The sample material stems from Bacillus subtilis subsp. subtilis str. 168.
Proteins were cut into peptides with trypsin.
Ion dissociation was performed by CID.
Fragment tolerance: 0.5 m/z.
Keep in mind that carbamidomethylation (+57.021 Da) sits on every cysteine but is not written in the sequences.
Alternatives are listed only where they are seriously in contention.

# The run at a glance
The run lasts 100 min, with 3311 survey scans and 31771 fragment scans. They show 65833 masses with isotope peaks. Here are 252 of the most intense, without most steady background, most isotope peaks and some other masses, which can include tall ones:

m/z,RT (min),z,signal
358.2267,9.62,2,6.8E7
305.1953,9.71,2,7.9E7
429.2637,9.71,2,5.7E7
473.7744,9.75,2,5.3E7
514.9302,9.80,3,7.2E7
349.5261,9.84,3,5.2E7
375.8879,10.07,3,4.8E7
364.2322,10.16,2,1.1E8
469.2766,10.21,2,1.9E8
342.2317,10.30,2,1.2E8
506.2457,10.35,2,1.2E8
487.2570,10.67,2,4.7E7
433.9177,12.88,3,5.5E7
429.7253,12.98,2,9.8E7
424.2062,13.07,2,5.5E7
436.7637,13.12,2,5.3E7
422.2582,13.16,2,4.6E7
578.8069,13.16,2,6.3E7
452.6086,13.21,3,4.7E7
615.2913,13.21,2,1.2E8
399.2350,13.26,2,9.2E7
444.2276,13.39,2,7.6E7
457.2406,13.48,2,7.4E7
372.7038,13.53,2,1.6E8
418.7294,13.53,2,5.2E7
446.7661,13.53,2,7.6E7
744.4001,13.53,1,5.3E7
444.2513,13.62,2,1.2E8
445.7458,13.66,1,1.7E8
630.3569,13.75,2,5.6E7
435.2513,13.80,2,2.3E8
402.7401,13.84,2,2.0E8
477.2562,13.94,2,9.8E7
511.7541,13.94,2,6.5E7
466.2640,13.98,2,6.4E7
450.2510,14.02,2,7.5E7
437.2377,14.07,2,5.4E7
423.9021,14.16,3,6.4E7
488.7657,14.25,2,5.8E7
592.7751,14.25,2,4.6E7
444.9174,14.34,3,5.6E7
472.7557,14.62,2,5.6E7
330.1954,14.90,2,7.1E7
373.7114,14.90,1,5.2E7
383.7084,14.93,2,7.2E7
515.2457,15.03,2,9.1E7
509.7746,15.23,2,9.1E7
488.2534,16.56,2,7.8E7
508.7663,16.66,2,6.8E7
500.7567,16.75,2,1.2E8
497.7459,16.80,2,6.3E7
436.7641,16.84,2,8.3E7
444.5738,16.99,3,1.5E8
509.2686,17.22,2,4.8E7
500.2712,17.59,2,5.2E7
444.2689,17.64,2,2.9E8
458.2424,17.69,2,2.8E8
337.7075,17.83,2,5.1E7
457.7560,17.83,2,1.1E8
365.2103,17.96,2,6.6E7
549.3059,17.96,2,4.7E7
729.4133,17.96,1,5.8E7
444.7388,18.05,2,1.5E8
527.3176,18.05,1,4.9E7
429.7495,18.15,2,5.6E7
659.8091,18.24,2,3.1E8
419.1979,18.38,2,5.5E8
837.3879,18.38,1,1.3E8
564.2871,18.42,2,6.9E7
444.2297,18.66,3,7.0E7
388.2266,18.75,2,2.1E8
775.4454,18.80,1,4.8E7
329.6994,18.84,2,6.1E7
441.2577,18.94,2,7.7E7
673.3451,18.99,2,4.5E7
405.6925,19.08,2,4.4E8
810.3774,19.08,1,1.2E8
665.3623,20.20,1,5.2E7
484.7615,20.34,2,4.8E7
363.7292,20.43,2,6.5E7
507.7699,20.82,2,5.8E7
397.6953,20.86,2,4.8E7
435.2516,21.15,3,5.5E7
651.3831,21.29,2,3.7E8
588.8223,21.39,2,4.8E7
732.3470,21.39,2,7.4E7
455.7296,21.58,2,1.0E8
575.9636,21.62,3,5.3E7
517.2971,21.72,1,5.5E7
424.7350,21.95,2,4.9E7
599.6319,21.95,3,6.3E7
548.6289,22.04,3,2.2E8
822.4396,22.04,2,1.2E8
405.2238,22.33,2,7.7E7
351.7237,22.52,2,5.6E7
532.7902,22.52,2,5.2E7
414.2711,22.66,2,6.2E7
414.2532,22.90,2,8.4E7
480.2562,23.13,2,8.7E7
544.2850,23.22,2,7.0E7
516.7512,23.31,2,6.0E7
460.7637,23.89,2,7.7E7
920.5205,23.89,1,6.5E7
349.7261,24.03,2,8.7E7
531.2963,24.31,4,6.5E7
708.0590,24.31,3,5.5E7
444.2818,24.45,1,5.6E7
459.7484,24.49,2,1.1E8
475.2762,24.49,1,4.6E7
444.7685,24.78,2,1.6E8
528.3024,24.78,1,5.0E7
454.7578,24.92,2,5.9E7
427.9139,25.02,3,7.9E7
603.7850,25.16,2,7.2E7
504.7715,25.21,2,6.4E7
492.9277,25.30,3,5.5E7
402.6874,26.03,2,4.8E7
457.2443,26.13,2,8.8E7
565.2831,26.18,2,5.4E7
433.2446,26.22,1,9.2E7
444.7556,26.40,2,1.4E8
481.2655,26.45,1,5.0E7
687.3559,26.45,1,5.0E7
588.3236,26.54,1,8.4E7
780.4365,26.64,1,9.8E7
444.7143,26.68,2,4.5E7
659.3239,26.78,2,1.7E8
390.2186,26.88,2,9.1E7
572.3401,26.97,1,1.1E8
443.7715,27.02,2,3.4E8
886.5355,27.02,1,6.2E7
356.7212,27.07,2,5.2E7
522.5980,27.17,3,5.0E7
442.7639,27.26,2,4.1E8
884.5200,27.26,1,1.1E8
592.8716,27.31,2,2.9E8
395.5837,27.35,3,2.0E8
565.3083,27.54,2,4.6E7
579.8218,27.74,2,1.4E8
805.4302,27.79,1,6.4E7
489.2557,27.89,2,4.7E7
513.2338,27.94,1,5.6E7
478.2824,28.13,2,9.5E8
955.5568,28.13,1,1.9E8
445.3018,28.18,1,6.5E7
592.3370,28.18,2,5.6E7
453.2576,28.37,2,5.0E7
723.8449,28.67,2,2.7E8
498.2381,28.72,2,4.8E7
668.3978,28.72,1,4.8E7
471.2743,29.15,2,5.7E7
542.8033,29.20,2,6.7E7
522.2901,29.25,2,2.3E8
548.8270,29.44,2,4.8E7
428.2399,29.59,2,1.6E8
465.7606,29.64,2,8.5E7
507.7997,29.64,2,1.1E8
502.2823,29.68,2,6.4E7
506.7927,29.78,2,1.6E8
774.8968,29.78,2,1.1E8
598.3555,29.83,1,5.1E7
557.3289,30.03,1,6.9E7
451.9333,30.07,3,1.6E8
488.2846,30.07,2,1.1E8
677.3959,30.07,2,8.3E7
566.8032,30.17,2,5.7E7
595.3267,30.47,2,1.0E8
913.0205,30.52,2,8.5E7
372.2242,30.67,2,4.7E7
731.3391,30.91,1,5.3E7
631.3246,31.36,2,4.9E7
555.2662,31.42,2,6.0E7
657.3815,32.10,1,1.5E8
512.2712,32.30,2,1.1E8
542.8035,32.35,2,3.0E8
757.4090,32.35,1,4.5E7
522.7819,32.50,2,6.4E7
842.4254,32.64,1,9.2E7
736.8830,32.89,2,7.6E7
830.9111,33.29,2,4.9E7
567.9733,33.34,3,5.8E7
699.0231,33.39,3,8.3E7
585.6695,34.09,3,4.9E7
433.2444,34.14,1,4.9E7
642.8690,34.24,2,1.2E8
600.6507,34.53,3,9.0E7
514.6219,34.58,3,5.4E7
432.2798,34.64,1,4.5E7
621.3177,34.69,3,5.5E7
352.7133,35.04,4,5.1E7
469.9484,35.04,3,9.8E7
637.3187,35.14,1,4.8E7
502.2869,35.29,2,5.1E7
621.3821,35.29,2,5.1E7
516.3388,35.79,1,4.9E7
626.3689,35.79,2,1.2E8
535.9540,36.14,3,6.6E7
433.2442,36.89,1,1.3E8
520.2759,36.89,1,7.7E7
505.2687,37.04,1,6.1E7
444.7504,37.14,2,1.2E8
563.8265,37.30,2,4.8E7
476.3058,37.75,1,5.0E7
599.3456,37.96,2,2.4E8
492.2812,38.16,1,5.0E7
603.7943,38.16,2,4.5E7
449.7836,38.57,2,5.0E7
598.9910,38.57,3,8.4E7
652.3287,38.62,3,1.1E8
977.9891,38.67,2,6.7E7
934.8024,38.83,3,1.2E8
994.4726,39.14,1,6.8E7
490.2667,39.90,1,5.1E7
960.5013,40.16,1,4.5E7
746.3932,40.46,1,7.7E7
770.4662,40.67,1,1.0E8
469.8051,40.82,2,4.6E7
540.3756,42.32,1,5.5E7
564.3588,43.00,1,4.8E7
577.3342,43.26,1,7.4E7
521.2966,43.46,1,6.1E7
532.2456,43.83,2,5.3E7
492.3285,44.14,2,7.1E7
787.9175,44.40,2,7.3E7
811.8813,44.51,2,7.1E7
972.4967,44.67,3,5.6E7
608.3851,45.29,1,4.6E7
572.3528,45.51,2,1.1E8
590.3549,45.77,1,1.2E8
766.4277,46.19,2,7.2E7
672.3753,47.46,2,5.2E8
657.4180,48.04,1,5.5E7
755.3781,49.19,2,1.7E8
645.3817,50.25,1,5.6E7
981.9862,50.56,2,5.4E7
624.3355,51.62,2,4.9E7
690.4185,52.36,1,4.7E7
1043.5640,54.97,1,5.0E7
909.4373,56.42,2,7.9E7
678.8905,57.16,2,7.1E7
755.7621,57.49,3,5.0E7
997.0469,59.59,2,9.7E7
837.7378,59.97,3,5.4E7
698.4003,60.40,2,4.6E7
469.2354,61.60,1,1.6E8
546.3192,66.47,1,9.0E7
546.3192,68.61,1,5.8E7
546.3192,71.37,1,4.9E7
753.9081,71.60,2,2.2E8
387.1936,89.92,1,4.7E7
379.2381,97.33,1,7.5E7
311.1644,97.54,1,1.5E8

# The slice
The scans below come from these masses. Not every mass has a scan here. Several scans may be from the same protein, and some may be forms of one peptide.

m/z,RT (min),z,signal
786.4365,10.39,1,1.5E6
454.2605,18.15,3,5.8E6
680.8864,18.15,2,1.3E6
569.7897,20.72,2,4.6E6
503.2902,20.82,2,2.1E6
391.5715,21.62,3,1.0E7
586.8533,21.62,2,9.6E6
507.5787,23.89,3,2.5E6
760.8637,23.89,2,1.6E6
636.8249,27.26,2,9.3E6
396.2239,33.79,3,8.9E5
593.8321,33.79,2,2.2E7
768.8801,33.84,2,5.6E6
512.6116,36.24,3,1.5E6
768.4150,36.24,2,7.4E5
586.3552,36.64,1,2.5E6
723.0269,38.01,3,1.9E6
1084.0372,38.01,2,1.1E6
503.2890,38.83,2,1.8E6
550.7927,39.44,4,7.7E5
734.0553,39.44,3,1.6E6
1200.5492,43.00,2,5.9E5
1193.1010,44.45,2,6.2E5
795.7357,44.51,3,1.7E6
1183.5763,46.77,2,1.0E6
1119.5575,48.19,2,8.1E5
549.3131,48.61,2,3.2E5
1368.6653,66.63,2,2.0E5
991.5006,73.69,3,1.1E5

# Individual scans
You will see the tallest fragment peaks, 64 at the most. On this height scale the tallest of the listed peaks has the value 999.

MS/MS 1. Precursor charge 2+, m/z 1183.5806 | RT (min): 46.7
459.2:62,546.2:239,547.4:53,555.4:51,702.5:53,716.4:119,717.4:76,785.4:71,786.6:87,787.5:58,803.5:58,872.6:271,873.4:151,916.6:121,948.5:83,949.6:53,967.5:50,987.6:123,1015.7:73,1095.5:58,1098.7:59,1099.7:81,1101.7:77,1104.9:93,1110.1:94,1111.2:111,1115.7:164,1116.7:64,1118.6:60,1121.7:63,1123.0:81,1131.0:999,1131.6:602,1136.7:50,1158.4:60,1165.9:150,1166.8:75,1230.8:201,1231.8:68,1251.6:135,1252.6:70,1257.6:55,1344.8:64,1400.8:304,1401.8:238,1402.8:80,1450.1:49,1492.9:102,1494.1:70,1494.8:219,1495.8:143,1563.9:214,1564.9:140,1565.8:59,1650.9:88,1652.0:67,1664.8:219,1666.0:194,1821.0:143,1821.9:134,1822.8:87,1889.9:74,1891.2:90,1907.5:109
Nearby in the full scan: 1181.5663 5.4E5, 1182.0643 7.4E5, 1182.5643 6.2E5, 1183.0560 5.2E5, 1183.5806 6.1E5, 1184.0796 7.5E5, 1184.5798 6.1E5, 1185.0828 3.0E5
Possible peptides:
1. FPGGETLTYGLDQDGVGISPSKQ, probability 99%
Fragment matches: 459.2 = y4; 546.2 = y5; 547.4 = y5 isotope; 702.5 = b7; 716.4 = y7; 785.4 = b8-H2O; 803.5 = b8; 872.6 = y9; 873.4 = y9 isotope; 948.5 = b9-H2O; 949.6 = b9-H2O isotope; 987.6 = y10; 1098.7 = y11-NH3; 1110.1 = y22 2+; 1115.7 = y11; 1116.7 = y11 isotope; 1118.6 = b11-H2O; 1136.7 = b11; 1230.8 = y12; 1231.8 = y12 isotope; 1251.6 = b12; 1252.6 = b12 isotope; 1400.8 = y14; 1401.8 = y14 isotope; 1494.8 = b14; 1495.8 = b14 isotope; 1563.9 = y15; 1564.9 = y15 isotope; 1650.9 = b16; 1652.0 = b16 isotope; 1664.8 = y16; 1666.0 = y16 isotope; 1821.0 = b18; 1821.9 = b18 isotope; 1889.9 = b19-H2O

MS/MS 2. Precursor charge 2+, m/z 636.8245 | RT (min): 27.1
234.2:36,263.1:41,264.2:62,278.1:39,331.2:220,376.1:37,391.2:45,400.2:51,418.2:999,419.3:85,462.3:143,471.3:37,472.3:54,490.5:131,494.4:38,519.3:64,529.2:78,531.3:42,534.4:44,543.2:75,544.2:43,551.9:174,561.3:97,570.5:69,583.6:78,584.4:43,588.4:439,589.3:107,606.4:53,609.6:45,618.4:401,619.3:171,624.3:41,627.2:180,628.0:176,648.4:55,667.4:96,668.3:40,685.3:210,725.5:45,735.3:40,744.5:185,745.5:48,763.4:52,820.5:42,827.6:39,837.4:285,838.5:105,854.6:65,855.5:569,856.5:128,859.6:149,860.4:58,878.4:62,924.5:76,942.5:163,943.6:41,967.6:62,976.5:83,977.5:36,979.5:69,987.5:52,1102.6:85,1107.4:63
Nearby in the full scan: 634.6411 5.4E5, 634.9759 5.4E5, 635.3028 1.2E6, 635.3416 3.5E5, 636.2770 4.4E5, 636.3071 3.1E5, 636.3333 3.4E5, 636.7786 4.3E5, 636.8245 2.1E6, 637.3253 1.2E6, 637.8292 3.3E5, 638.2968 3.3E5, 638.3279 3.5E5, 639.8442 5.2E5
Possible peptides:
1. GLDQDGVGISPSK, probability 99%
Fragment matches: 234.2 = y2; 331.2 = y3; 400.2 = y4-H2O; 418.2 = y4; 419.3 = y4 isotope; 494.4 = y10 2+; 529.2 = b5; 531.3 = y5; 551.9 = y11 2+; 588.4 = y6; 589.3 = y6 isotope; 667.4 = b7-H2O; 685.3 = b7; 744.5 = y8; 745.5 = y8 isotope; 837.4 = b9-H2O; 838.5 = b9-H2O isotope; 855.5 = b9; 856.5 = b9 isotope; 859.6 = y9; 860.4 = y9 isotope; 924.5 = b10-H2O; 942.5 = b10; 943.6 = b10 isotope; 987.5 = y10; 1102.6 = y11

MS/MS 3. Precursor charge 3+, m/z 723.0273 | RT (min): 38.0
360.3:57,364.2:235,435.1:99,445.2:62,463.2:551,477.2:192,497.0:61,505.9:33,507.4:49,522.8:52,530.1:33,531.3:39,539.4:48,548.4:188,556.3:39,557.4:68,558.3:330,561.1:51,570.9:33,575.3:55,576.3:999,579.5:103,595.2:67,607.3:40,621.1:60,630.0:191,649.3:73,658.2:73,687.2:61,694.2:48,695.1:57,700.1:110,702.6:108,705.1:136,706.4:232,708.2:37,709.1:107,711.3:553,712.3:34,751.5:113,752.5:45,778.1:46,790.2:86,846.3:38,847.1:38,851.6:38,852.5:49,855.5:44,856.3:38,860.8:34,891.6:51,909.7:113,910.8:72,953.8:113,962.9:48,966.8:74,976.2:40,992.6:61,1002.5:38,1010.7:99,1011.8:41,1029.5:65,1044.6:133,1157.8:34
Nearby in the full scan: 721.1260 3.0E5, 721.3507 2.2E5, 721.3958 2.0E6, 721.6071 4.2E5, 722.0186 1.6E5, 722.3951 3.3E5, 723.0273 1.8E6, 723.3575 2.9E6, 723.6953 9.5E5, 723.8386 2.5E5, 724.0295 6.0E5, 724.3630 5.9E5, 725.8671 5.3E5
Possible peptides:
1. SGVDVIYHSAGATGTGVFTEAK, probability 99%
Fragment matches: 579.5 = b12 2+; 630.0 = b13 2+; 700.1 = b15-H2O 2+; 709.1 = b15 2+; 751.5 = y7; 752.5 = y7 isotope; 790.2 = y16-H2O 2+; 852.5 = y8; 855.5 = y17 2+; 860.8 = b18 2+; 891.6 = y9-H2O; 909.7 = y9; 910.8 = y9 isotope; 953.8 = y19-H2O 2+; 992.6 = y10-H2O; 1010.7 = y10; 1011.8 = y10 isotope; 1029.5 = b10; 1157.8 = b12

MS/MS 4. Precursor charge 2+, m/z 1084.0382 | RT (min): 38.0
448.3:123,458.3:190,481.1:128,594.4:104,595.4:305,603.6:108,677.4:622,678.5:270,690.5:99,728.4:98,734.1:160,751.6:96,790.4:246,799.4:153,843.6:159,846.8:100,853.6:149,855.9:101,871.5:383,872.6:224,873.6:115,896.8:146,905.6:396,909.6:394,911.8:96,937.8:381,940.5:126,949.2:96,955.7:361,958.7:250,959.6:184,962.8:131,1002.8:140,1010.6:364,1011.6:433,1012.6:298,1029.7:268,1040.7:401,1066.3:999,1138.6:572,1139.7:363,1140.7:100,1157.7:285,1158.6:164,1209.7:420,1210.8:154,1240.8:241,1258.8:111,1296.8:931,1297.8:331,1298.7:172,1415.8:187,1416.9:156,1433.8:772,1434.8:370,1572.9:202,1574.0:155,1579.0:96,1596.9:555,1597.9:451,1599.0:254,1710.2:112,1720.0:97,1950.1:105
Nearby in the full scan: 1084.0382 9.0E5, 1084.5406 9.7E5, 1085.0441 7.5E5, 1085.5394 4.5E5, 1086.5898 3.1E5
The same neutral mass as scan 3, at another charge and at about the same time. Recurring here: scan 3's b10, b12, y7, y9, y10 and y17 2+.
Possible peptides:
1. SGVDVIYHSAGATGTGVFTEAK, probability 99%
Fragment matches: 448.3 = y4; 458.3 = b5; 595.4 = y5; 751.6 = y7; 843.6 = a8; 853.6 = b8-H2O; 855.9 = y17 2+; 871.5 = b8; 872.6 = b8 isotope; 909.6 = y9; 940.5 = b9-H2O; 958.7 = b9; 959.6 = b9 isotope; 962.8 = y19 2+; 1010.6 = y10; 1011.6 = b10-H2O; 1012.6 = b10-H2O isotope; 1029.7 = b10; 1040.7 = y21 2+; 1138.6 = y12; 1139.7 = y12 isotope; 1157.7 = b12; 1158.6 = b12 isotope; 1209.7 = y13; 1210.8 = y13 isotope; 1240.8 = b13-H2O; 1258.8 = b13; 1296.8 = y14; 1297.8 = y14 isotope; 1415.8 = y15-H2O; 1433.8 = y15; 1434.8 = y15 isotope; 1572.9 = b17; 1574.0 = b17 isotope; 1596.9 = y16; 1597.9 = y16 isotope; 1720.0 = b18; 1950.1 = b20

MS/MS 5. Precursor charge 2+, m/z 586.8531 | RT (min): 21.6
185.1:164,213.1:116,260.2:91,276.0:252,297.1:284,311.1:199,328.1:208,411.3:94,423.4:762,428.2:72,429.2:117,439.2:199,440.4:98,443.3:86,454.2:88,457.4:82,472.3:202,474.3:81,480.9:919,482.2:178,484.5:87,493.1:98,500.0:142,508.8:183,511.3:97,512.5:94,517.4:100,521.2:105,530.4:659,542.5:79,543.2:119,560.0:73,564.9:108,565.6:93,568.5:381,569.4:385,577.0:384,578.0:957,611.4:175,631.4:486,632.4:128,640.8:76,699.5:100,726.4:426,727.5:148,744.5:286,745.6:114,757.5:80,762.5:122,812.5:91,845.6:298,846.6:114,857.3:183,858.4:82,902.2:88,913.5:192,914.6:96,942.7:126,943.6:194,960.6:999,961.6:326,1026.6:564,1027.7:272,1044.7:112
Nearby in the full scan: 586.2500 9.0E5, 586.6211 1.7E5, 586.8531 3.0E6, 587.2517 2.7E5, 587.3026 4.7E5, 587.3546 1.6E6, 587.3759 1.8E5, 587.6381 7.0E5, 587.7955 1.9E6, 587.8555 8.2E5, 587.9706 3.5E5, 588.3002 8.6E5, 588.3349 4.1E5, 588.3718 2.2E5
Possible peptides:
1. IVDTLNRTLK, probability 99%
Fragment matches: 185.1 = a2; 213.1 = b2; 260.2 = y2; 328.1 = b3; 411.3 = b4-H2O; 423.4 = y7 2+; 429.2 = b4; 480.9 = y8 2+; 517.4 = y4; 530.4 = y9 2+; 542.5 = b5; 578.0 = precursor-H2O 2+; 631.4 = y5; 632.4 = y5 isotope; 744.5 = y6; 745.6 = y6 isotope; 812.5 = b7; 845.6 = y7; 846.6 = y7 isotope; 913.5 = b8; 914.6 = b8 isotope; 943.6 = y8-NH3; 960.6 = y8; 961.6 = y8 isotope; 1026.6 = b9; 1027.7 = b9 isotope

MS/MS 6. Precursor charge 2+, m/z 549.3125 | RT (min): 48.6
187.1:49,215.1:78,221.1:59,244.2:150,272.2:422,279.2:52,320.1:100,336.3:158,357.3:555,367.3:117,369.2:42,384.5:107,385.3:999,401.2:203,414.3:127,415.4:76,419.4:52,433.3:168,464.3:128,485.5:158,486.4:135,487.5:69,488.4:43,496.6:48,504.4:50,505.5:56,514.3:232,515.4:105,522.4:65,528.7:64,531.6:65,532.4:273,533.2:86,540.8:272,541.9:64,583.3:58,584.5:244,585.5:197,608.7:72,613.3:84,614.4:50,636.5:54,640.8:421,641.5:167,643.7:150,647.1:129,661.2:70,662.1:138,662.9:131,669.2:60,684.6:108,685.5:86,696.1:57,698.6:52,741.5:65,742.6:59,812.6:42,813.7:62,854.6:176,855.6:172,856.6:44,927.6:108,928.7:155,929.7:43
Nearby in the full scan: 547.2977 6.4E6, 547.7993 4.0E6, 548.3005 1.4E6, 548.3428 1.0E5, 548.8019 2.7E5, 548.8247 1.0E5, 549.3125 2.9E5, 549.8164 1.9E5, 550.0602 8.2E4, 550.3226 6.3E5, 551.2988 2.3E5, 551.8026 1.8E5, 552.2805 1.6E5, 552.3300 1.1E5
Possible peptides:
1. GLDDIVAGLPK, probability 99%
Fragment matches: 244.2 = y2; 357.3 = y3; 401.2 = b4; 414.3 = y4; 464.3 = y9 2+; 485.5 = y5; 514.3 = b5; 515.4 = b5 isotope; 584.5 = y6; 613.3 = b6; 741.5 = b8; 812.6 = y8; 854.6 = b9; 927.6 = y9

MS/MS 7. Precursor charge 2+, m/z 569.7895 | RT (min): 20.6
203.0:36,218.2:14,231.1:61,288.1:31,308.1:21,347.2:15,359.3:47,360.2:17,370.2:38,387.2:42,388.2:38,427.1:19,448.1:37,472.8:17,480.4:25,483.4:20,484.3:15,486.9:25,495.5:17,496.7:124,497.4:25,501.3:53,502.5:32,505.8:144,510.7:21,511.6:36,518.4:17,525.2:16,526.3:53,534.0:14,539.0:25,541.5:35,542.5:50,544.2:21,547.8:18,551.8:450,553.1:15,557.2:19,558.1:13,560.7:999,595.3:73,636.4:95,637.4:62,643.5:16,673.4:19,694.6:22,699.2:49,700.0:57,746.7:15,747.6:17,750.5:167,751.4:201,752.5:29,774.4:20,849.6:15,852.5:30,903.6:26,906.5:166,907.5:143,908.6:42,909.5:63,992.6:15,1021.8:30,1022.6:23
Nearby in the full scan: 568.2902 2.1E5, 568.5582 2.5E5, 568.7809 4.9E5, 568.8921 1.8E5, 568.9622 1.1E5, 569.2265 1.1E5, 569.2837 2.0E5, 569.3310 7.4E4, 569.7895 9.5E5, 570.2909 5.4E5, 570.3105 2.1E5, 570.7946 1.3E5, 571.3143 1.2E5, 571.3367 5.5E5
Compared with scan 3, this peptide measures about 1028.50 Da lighter. Recurring here: that scan's y7, y8 and y9.
Possible peptides:
1. GATGTGVFTEAK, probability 99%
Fragment matches: 218.2 = y2; 370.2 = b5-H2O; 388.2 = b5; 448.1 = y4; 505.8 = y10 2+; 526.3 = b7-H2O; 544.2 = b7; 560.7 = precursor-H2O 2+; 595.3 = y5; 751.4 = y7; 752.5 = y7 isotope; 774.4 = b9-H2O; 852.5 = y8; 903.6 = b10-H2O; 909.5 = y9

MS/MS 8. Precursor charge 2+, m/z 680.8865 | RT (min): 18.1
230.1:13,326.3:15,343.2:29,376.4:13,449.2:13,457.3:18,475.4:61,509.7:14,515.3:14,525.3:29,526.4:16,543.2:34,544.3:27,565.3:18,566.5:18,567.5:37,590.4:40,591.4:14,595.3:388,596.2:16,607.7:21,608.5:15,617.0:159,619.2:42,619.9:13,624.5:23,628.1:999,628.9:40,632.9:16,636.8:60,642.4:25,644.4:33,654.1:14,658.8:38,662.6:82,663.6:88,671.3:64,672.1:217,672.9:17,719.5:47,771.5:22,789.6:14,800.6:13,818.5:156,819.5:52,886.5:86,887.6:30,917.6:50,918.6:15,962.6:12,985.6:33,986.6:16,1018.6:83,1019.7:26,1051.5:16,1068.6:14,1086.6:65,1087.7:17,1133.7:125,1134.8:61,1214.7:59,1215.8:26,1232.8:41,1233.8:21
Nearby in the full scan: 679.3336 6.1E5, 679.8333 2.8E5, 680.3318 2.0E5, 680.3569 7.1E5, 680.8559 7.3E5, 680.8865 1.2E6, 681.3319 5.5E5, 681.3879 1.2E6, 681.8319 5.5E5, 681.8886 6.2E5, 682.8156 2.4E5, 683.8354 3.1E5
Possible peptides:
1. KVDTVVEDVTKK, probability 99%
Fragment matches: 343.2 = b3; 475.4 = y4; 525.3 = b5-H2O; 567.5 = y10 2+; 590.4 = y5; 591.4 = y5 isotope; 617.0 = y11 2+; 624.5 = b6-H2O; 642.4 = b6; 672.1 = precursor-H2O 2+; 719.5 = y6; 771.5 = b7; 818.5 = y7; 819.5 = y7 isotope; 886.5 = b8; 887.6 = b8 isotope; 917.6 = y8; 918.6 = y8 isotope; 985.6 = b9; 986.6 = b9 isotope; 1018.6 = y9; 1019.7 = y9 isotope; 1086.6 = b10; 1087.7 = b10 isotope; 1133.7 = y10; 1134.8 = y10 isotope; 1232.8 = y11; 1233.8 = y11 isotope

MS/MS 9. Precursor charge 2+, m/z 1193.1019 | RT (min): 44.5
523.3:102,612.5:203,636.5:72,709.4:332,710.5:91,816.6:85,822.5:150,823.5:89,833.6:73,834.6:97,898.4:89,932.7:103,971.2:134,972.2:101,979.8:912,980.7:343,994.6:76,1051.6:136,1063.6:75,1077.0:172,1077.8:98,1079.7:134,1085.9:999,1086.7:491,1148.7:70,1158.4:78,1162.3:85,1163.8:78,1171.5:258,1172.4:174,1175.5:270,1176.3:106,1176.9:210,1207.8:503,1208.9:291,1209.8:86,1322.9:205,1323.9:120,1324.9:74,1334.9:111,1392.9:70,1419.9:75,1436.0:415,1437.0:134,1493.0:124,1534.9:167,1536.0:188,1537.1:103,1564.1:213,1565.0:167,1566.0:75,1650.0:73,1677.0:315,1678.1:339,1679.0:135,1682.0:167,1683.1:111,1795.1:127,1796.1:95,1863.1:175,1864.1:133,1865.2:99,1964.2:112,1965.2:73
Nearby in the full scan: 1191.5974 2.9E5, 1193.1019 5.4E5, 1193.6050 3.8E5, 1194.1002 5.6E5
Possible peptides:
1. TNPDYLFVIDRGTAIGETSSTK, probability 99%
Fragment matches: 523.3 = y5; 709.4 = y7; 710.5 = y7 isotope; 822.5 = y8; 823.5 = y8 isotope; 833.6 = b7-H2O; 834.6 = b7-NH3; 898.4 = y17 2+; 932.7 = b8-H2O; 979.8 = y18 2+; 994.6 = y10; 1051.6 = y11; 1063.6 = b9; 1085.9 = y20 2+; 1207.8 = y12; 1208.9 = y12 isotope; 1322.9 = y13; 1323.9 = y13 isotope; 1334.9 = b11; 1436.0 = y14; 1437.0 = y14 isotope; 1493.0 = b13; 1534.9 = y15; 1536.0 = a14; 1564.1 = b14; 1565.0 = b14 isotope; 1677.0 = b15; 1678.1 = b15 isotope; 1682.0 = y16; 1683.1 = y16 isotope; 1795.1 = y17; 1796.1 = y17 isotope; 1863.1 = b17; 1864.1 = b17 isotope; 1964.2 = b18; 1965.2 = b18 isotope

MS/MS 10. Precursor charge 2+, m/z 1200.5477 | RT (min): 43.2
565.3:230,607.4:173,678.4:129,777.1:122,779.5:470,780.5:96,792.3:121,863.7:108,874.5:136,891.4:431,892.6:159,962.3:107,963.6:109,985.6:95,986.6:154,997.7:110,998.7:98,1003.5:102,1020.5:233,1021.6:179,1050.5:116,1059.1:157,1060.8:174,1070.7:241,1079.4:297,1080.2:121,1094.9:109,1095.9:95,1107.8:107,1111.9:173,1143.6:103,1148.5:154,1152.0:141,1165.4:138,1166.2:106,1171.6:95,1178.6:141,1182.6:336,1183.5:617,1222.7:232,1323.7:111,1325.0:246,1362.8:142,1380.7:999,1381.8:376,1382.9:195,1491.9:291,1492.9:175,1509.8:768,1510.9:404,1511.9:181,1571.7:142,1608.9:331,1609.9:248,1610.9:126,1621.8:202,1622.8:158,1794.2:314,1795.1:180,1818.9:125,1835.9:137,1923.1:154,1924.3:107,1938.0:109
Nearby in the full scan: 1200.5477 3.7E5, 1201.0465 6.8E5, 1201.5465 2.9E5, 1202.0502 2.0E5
Possible peptides:
1. DQYAEGQVEGTDDNVTLTSMVK, probability 99%
Fragment matches: 565.3 = y5; 607.4 = b5; 678.4 = y6; 779.5 = y7; 780.5 = y7 isotope; 792.3 = b7; 874.5 = b8-NH3; 891.4 = b8; 962.3 = y18 2+; 997.7 = y19 2+; 1003.5 = b9-NH3; 1020.5 = b9; 1021.6 = b9 isotope; 1079.4 = y20 2+; 1107.8 = y10; 1178.6 = b11; 1222.7 = y11; 1323.7 = y12; 1362.8 = y13-H2O; 1380.7 = y13; 1381.8 = y13 isotope; 1509.8 = y14; 1510.9 = y14 isotope; 1608.9 = y15; 1609.9 = y15 isotope; 1621.8 = b15; 1622.8 = b15 isotope; 1794.2 = y17; 1795.1 = y17 isotope; 1818.9 = b17-NH3; 1835.9 = b17; 1923.1 = y18

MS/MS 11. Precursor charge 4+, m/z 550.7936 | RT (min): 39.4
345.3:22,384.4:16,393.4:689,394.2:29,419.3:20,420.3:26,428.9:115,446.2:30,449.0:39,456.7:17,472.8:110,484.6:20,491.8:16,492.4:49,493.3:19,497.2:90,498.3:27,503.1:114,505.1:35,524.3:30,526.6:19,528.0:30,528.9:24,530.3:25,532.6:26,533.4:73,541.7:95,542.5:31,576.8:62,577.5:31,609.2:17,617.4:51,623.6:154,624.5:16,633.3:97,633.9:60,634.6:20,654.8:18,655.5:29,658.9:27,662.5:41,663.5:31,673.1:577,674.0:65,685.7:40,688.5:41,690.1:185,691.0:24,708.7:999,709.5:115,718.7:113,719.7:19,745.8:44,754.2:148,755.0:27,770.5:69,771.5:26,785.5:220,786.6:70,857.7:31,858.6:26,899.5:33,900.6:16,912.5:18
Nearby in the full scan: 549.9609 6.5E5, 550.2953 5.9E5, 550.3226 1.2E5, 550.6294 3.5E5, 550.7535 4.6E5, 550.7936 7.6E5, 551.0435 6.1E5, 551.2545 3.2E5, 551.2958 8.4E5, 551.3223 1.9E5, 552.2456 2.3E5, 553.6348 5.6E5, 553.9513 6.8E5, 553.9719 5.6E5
Possible peptides:
1. SRYGLIHDVFGVAPADQNIK, probability 90%
Fragment matches: 393.4 = y7 2+; 428.9 = y8 2+; 472.8 = b13 3+; 577.5 = b5; 617.4 = y5; 623.6 = b11 2+; 673.1 = b12 2+; 688.5 = y6; 708.7 = b13 2+; 785.5 = y7; 786.6 = y7 isotope

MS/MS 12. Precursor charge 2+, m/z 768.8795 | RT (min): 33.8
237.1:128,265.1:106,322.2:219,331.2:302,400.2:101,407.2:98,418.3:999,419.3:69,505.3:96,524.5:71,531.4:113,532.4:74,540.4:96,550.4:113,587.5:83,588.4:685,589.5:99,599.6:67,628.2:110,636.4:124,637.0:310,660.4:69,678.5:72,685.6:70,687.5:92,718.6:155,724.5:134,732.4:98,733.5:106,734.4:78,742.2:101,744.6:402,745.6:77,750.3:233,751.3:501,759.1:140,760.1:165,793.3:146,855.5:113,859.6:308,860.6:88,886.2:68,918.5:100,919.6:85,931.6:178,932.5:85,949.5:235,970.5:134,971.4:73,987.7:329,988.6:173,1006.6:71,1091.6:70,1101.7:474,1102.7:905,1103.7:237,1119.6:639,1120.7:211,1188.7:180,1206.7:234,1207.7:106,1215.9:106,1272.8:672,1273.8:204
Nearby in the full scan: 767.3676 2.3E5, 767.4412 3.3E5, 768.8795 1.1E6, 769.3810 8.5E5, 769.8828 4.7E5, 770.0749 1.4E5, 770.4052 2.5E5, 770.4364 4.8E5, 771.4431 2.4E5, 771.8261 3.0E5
Relative to scan 2, this peptide measures about 264.11 Da heavier. Shared peaks include scan 2's y3, y4, y5, y6, y8, y9, y10 and y11. Moved by the same mass: scan 2's b5 to 793.3 (b7 here), b7 to 949.5 (b9 here), b9 to 1119.6 (b11 here), b10 to 1206.7 (b12 here).
Possible peptides:
1. TYGLDQDGVGISPSK, probability 99%
Fragment matches: 237.1 = a2; 265.1 = b2; 322.2 = b3; 331.2 = y3; 400.2 = y4-H2O; 407.2 = a4; 418.3 = y4; 419.3 = y4 isotope; 531.4 = y5; 550.4 = b5; 588.4 = y6; 589.5 = y6 isotope; 599.6 = y12-H2O 2+; 637.0 = y13 2+; 660.4 = b6-H2O; 678.5 = b6; 687.5 = y7; 718.6 = y14 2+; 744.6 = y8; 745.6 = y8 isotope; 760.1 = precursor-H2O 2+; 793.3 = b7; 859.6 = y9; 860.6 = y9 isotope; 931.6 = b9-H2O; 949.5 = b9; 970.5 = y10-NH3; 971.4 = y10-NH3 isotope; 987.7 = y10; 1006.6 = b10; 1091.6 = a11; 1101.7 = b11-H2O; 1102.7 = y11; 1103.7 = y11 isotope; 1119.6 = b11; 1120.7 = b11 isotope; 1188.7 = b12-H2O; 1206.7 = b12; 1207.7 = b12 isotope; 1215.9 = y12; 1272.8 = y13; 1273.8 = y13 isotope

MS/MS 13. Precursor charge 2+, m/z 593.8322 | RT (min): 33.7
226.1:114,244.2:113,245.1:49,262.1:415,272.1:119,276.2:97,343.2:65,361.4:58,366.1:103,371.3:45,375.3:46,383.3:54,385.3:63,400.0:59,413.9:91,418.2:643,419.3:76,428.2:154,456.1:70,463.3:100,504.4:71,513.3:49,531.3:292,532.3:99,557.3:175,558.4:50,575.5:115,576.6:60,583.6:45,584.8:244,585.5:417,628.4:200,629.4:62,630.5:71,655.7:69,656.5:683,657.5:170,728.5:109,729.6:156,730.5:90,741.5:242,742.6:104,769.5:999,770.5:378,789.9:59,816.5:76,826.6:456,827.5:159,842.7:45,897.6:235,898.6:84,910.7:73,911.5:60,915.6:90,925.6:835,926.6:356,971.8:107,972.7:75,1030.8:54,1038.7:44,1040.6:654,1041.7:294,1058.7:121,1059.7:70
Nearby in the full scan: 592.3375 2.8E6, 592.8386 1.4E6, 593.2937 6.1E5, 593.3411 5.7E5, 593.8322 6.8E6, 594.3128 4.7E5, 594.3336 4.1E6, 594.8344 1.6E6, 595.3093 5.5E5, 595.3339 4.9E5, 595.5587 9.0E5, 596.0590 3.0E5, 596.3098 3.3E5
Possible peptides:
1. RDVWVIGVDK, probability 99%
Fragment matches: 244.2 = a2 or y2-H2O; 262.1 = y2; 272.1 = b2; 361.4 = y3; 371.3 = b3; 413.9 = b7 2+; 418.2 = y4; 419.3 = y4 isotope; 463.3 = b8 2+; 513.3 = y5-H2O; 531.3 = y5; 532.3 = y5 isotope; 557.3 = b4; 558.4 = b4 isotope; 584.8 = precursor-H2O 2+; 628.4 = a5; 630.5 = y6; 656.5 = b5; 657.5 = b5 isotope; 741.5 = a6; 769.5 = b6; 770.5 = b6 isotope; 816.5 = y7; 826.6 = b7; 827.5 = b7 isotope; 897.6 = a8 or y8-H2O; 915.6 = y8; 925.6 = b8; 926.6 = b8 isotope; 1040.6 = b9; 1041.7 = b9 isotope

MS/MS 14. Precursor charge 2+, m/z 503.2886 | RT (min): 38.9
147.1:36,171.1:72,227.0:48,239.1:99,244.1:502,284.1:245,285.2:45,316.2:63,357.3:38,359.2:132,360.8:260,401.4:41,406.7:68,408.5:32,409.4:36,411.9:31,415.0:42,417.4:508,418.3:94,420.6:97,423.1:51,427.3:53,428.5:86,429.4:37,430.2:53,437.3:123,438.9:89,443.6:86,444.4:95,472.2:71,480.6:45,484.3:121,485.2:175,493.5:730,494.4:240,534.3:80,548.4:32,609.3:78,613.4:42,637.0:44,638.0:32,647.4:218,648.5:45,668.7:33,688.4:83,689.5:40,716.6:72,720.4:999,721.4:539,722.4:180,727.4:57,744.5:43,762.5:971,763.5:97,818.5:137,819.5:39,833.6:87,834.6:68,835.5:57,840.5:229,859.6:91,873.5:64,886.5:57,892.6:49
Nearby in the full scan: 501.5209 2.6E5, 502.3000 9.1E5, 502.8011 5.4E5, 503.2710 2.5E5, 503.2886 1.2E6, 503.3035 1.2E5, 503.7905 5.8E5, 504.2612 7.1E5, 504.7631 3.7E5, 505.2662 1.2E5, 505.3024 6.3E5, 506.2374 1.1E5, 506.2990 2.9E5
Possible peptides:
1. LGLIHIDPQ, probability 99%
Fragment matches: 147.1 = y1; 171.1 = b2; 227.0 = y2-NH3; 244.1 = y2; 284.1 = b3; 359.2 = y3; 472.2 = y4; 534.3 = b5; 609.3 = y5; 647.4 = b6; 648.5 = b6 isotope; 744.5 = b7-H2O; 762.5 = b7; 763.5 = b7 isotope; 818.5 = y7-NH3; 819.5 = y7-NH3 isotope; 859.6 = b8; 892.6 = y8

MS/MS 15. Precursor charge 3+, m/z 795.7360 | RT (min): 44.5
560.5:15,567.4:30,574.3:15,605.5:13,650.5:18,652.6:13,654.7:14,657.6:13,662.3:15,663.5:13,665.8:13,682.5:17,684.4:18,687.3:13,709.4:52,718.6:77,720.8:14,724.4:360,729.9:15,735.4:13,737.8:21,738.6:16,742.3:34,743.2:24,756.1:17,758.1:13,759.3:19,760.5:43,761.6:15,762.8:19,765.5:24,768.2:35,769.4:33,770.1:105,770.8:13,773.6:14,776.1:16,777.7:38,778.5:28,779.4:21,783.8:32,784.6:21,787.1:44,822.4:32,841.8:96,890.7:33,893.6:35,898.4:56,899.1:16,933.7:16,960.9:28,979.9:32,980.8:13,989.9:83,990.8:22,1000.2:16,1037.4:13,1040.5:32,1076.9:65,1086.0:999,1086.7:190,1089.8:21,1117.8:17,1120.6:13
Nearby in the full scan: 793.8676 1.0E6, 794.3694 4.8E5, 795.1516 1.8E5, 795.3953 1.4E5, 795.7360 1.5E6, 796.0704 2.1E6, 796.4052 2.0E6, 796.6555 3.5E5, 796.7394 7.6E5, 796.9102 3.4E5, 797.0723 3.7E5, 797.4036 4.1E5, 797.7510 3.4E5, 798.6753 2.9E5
The same neutral mass as scan 9, in a different charge state and at about the same time. The peaks in common include scan 9's y7, y8 and y20 2+.
Possible peptides:
1. TNPDYLFVIDRGTAIGETSSTK, probability 99%
Fragment matches: 709.4 = y7; 724.4 = y20 3+; 768.2 = y15 2+; 822.4 = y8; 841.8 = y16 2+; 893.6 = y9; 1086.0 = y20 2+

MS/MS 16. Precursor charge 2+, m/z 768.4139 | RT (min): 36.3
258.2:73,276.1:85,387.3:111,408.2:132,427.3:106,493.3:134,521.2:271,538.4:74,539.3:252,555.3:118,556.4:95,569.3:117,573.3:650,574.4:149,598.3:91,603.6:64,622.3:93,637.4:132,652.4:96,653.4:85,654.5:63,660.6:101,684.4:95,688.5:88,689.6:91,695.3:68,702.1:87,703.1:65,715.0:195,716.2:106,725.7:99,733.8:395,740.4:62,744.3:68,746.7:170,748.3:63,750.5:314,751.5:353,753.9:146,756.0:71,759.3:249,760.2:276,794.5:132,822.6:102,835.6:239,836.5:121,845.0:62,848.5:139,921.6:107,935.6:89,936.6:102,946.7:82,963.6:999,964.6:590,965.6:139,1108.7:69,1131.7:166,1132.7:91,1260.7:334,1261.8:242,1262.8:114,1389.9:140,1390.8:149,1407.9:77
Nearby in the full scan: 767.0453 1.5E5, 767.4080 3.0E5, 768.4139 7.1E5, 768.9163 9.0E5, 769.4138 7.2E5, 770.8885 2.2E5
Possible peptides:
1. GTIRFIFQPAEEK, probability 99%
Fragment matches: 258.2 = y2-H2O; 276.1 = y2; 387.3 = y3-H2O; 573.3 = y5; 574.4 = y5 isotope; 684.4 = y6-NH3; 688.5 = b6; 689.6 = y11 2+; 695.3 = b12 2+; 759.3 = precursor-H2O 2+; 835.6 = b7; 836.5 = b7 isotope; 848.5 = y7; 935.6 = a8; 946.7 = b8-NH3; 963.6 = b8; 964.6 = b8 isotope; 1108.7 = y9; 1131.7 = b10; 1132.7 = b10 isotope; 1260.7 = b11; 1261.8 = b11 isotope; 1389.9 = b12; 1390.8 = b12 isotope

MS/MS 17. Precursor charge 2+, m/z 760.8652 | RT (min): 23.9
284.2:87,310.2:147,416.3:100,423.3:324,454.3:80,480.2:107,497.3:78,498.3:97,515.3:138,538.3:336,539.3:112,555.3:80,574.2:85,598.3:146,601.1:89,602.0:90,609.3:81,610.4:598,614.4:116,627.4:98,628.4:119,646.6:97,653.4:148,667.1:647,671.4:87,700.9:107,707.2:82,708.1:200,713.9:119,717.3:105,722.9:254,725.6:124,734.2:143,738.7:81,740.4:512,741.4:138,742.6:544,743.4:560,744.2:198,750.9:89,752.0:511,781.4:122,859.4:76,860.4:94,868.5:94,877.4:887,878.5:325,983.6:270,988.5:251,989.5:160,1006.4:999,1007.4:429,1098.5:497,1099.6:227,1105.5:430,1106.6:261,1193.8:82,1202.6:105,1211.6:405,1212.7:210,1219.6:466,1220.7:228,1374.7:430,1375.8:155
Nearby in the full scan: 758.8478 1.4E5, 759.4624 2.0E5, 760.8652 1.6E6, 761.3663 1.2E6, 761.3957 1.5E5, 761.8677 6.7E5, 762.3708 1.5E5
Possible peptides:
1. STINVEHSDDLYK, probability 99%
Fragment matches: 284.2 = b3-H2O; 310.2 = y2; 416.3 = b4; 423.3 = y3; 497.3 = b5-H2O; 498.3 = b5-NH3; 515.3 = b5; 538.3 = y4; 539.3 = y4 isotope; 610.4 = y10 2+; 627.4 = b6-NH3; 653.4 = y5; 667.1 = y11 2+; 717.3 = y12 2+; 740.4 = y6; 741.4 = y6 isotope; 752.0 = precursor-H2O 2+; 781.4 = b7; 859.4 = y7-H2O; 860.4 = y7-NH3; 868.5 = b8; 877.4 = y7; 878.5 = y7 isotope; 983.6 = b9; 988.5 = y8-H2O; 1006.4 = y8; 1007.4 = y8 isotope; 1098.5 = b10; 1099.6 = b10 isotope; 1105.5 = y9; 1106.6 = y9 isotope; 1202.6 = y10-NH3; 1211.6 = b11; 1212.7 = b11 isotope; 1219.6 = y10; 1220.7 = y10 isotope; 1374.7 = b12; 1375.8 = b12 isotope

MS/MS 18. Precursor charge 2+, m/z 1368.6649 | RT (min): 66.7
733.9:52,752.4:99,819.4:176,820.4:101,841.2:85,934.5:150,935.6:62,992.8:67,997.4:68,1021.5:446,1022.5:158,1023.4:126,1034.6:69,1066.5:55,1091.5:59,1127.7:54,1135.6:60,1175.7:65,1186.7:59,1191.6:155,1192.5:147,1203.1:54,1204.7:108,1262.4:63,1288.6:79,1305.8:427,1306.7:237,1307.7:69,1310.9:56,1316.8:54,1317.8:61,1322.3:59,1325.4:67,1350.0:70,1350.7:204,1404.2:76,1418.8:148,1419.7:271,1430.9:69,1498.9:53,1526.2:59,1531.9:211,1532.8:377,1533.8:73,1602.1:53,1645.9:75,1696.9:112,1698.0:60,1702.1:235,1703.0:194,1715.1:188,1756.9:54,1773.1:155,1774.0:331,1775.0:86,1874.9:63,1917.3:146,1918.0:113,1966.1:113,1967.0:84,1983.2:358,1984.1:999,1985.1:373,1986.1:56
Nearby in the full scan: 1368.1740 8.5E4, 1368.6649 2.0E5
Possible peptides:
1. YAESMGLPIAGIIIN[Deamidated]GISDSPDEDEK as its M+1 isotope, probability 90%
Fragment matches: 752.4 = b7; 819.4 = y7; 820.4 = y7 isotope; 934.5 = y8; 935.6 = y8 isotope; 992.8 = y19 2+; 1021.5 = y9; 1022.5 = y9 isotope; 1175.7 = a12; 1191.6 = y11; 1192.5 = y11 isotope; 1288.6 = y12-H2O; 1316.8 = b13; 1419.7 = y13; 1532.8 = y14; 1533.8 = y14 isotope; 1602.1 = b16; 1645.9 = y15; 1696.9 = b17-H2O; 1715.1 = b17; 1756.9 = y17-NH3; 1774.0 = y17; 1775.0 = y17 isotope; 1966.1 = y19-H2O; 1967.0 = y19-H2O isotope; 1984.1 = y19; 1985.1 = y19 isotope

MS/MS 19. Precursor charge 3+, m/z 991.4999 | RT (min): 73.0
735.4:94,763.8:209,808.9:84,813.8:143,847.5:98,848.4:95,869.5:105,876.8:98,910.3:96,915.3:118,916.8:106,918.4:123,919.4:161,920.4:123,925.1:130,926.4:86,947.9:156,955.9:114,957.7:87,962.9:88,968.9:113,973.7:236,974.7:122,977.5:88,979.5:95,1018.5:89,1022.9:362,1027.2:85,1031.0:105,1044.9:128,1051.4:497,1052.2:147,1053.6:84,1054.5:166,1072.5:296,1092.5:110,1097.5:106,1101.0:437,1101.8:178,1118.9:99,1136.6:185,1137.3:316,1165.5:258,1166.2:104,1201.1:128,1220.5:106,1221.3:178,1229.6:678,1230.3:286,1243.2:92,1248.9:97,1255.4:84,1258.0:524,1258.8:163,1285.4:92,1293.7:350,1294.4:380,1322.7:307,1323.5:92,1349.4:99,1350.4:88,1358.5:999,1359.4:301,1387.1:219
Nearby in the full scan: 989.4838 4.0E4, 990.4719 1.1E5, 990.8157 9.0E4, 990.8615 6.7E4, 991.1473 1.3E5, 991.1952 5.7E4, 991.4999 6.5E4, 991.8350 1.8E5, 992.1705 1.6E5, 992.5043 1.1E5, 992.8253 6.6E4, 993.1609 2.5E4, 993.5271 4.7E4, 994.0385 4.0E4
Possible peptides: unidentified

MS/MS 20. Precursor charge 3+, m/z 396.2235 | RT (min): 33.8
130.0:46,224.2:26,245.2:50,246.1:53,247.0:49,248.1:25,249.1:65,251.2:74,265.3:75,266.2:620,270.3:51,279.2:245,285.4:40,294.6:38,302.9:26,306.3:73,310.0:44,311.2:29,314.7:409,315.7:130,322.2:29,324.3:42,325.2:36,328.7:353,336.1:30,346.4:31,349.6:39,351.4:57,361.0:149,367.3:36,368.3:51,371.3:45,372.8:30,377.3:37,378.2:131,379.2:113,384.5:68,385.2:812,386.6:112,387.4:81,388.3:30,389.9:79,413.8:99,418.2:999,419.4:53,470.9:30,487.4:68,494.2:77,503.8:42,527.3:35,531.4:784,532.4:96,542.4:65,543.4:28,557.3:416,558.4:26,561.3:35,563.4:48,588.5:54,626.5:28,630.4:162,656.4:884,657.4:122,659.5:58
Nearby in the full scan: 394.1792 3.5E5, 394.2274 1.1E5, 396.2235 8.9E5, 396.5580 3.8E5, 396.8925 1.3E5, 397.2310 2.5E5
Same neutral mass as scan 13, at another charge and at about the same time. Recurring here: that scan's b3, b4, b5, b7 2+, y4, y5 and y6.
Possible peptides:
1. RDVWVIGVDK, probability 99%
Fragment matches: 245.2 = y2-NH3; 266.2 = y5 2+; 279.2 = b4 2+; 328.7 = b5 2+; 371.3 = b3; 385.2 = b6 2+; 413.8 = b7 2+; 418.2 = y4; 419.4 = y4 isotope; 531.4 = y5; 532.4 = y5 isotope; 557.3 = b4; 558.4 = b4 isotope; 630.4 = y6; 656.4 = b5; 657.4 = b5 isotope

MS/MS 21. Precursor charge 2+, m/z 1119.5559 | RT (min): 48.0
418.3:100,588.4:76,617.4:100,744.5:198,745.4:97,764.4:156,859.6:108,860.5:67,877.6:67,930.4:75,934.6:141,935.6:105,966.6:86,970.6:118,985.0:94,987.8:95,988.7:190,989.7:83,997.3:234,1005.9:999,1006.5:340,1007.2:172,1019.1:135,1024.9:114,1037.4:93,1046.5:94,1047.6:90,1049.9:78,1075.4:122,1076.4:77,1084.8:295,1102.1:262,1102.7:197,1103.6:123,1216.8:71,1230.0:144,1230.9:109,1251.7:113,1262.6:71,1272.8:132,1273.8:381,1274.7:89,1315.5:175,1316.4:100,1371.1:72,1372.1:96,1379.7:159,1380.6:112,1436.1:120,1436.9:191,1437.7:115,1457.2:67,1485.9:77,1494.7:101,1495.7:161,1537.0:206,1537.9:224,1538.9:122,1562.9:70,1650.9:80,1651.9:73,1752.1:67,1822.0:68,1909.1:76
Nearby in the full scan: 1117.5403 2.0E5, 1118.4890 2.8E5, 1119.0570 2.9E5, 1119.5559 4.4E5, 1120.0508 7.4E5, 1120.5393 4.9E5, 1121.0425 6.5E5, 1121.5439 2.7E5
Relative to scan 1, the neutral mass is about 128.05 Da lighter. Shared peaks include scan 1's b12, b14 and b16. Moved by the same mass: that scan's y5 to 418.3 (y4 here), y7 to 588.4 (y6 here), y9 to 744.5 (y8 here), y10 to 859.6 (y9 here), y11 to 987.8 (y10 here).
Possible peptides:
1. FPGGETLTYGLDQDGVGISPSK, probability 90%
Fragment matches: 418.3 = y4; 588.4 = y6; 744.5 = y8; 745.4 = y8 isotope; 859.6 = y9; 860.5 = y9 isotope; 966.6 = b9; 970.6 = y10-NH3; 987.8 = y10; 1005.9 = b10-H2O; 1037.4 = y21-H2O 2+; 1102.7 = y11; 1103.6 = y11 isotope; 1251.7 = b12; 1272.8 = y13; 1379.7 = b13; 1380.6 = b13 isotope; 1436.1 = y14; 1494.7 = b14; 1537.0 = y15; 1537.9 = y15 isotope; 1650.9 = b16; 1651.9 = b16 isotope

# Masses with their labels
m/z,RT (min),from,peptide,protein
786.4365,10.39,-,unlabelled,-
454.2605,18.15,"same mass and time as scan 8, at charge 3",KVDTVVEDVTKK,nupN
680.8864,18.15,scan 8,KVDTVVEDVTKK,nupN
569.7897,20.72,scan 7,GATGTGVFTEAK,nupN
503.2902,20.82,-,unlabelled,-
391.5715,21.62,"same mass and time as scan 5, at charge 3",IVDTLNRTLK,ypmA
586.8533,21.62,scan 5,IVDTLNRTLK,ypmA
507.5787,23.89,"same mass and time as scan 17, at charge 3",STINVEHSDDLYK,ypmA
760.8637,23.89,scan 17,STINVEHSDDLYK,ypmA
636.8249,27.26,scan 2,GLDQDGVGISPSK,nupN
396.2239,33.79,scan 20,RDVWVIGVDK,nupN
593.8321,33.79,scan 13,RDVWVIGVDK,nupN
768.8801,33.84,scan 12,TYGLDQDGVGISPSK,nupN
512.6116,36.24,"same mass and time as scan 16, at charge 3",GTIRFIFQPAEEK,amhX
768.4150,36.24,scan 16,GTIRFIFQPAEEK,amhX
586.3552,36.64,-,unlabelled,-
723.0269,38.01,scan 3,SGVDVIYHSAGATGTGVFTEAK,nupN
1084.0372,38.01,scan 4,SGVDVIYHSAGATGTGVFTEAK,nupN
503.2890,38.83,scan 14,LGLIHIDPQ,amhX
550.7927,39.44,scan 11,SRYGLIHDVFGVAPADQNIK,yclQ
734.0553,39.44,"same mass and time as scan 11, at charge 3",SRYGLIHDVFGVAPADQNIK,yclQ
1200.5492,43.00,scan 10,DQYAEGQVEGTDDNVTLTSMVK,nupN
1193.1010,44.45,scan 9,TNPDYLFVIDRGTAIGETSSTK,yclQ
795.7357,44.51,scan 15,TNPDYLFVIDRGTAIGETSSTK,yclQ
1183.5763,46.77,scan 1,FPGGETLTYGLDQDGVGISPSKQ,nupN
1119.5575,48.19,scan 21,FPGGETLTYGLDQDGVGISPSK,nupN
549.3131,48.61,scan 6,GLDDIVAGLPK,yclQ
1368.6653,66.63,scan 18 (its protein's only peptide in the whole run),YAESMGLPIAGIIIN[Deamidated]GISDSPDEDEK as its M+1 isotope,bioD (rests on one peptide)
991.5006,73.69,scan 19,unlabelled,-

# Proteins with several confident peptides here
- Scans 1, 2, 3, 4, 7, 8, 10, 12, 13, 20 and 21: 9 peptides of ABC transporter guanosine-binding protein NupN (nupN, O05252). These scans cover residues 222-243, 252-295 and 301-323 of its 359 residues.
- Scans 5 and 17: 2 peptides of Uncharacterized protein YpmA (ypmA, P54395). These scans cover residues 9-31 of its 56 residues.
- Scans 6, 9, 11 and 15: 3 peptides of Petrobactin-binding protein YclQ (yclQ, P94421). These scans cover residues 72-82, 211-230 and 246-267 of its 317 residues.
- Scans 14 and 16: 2 peptides of Amidohydrolase AmhX (amhX, P54983). These scans cover residues 115-127 and 205-213 of its 383 residues.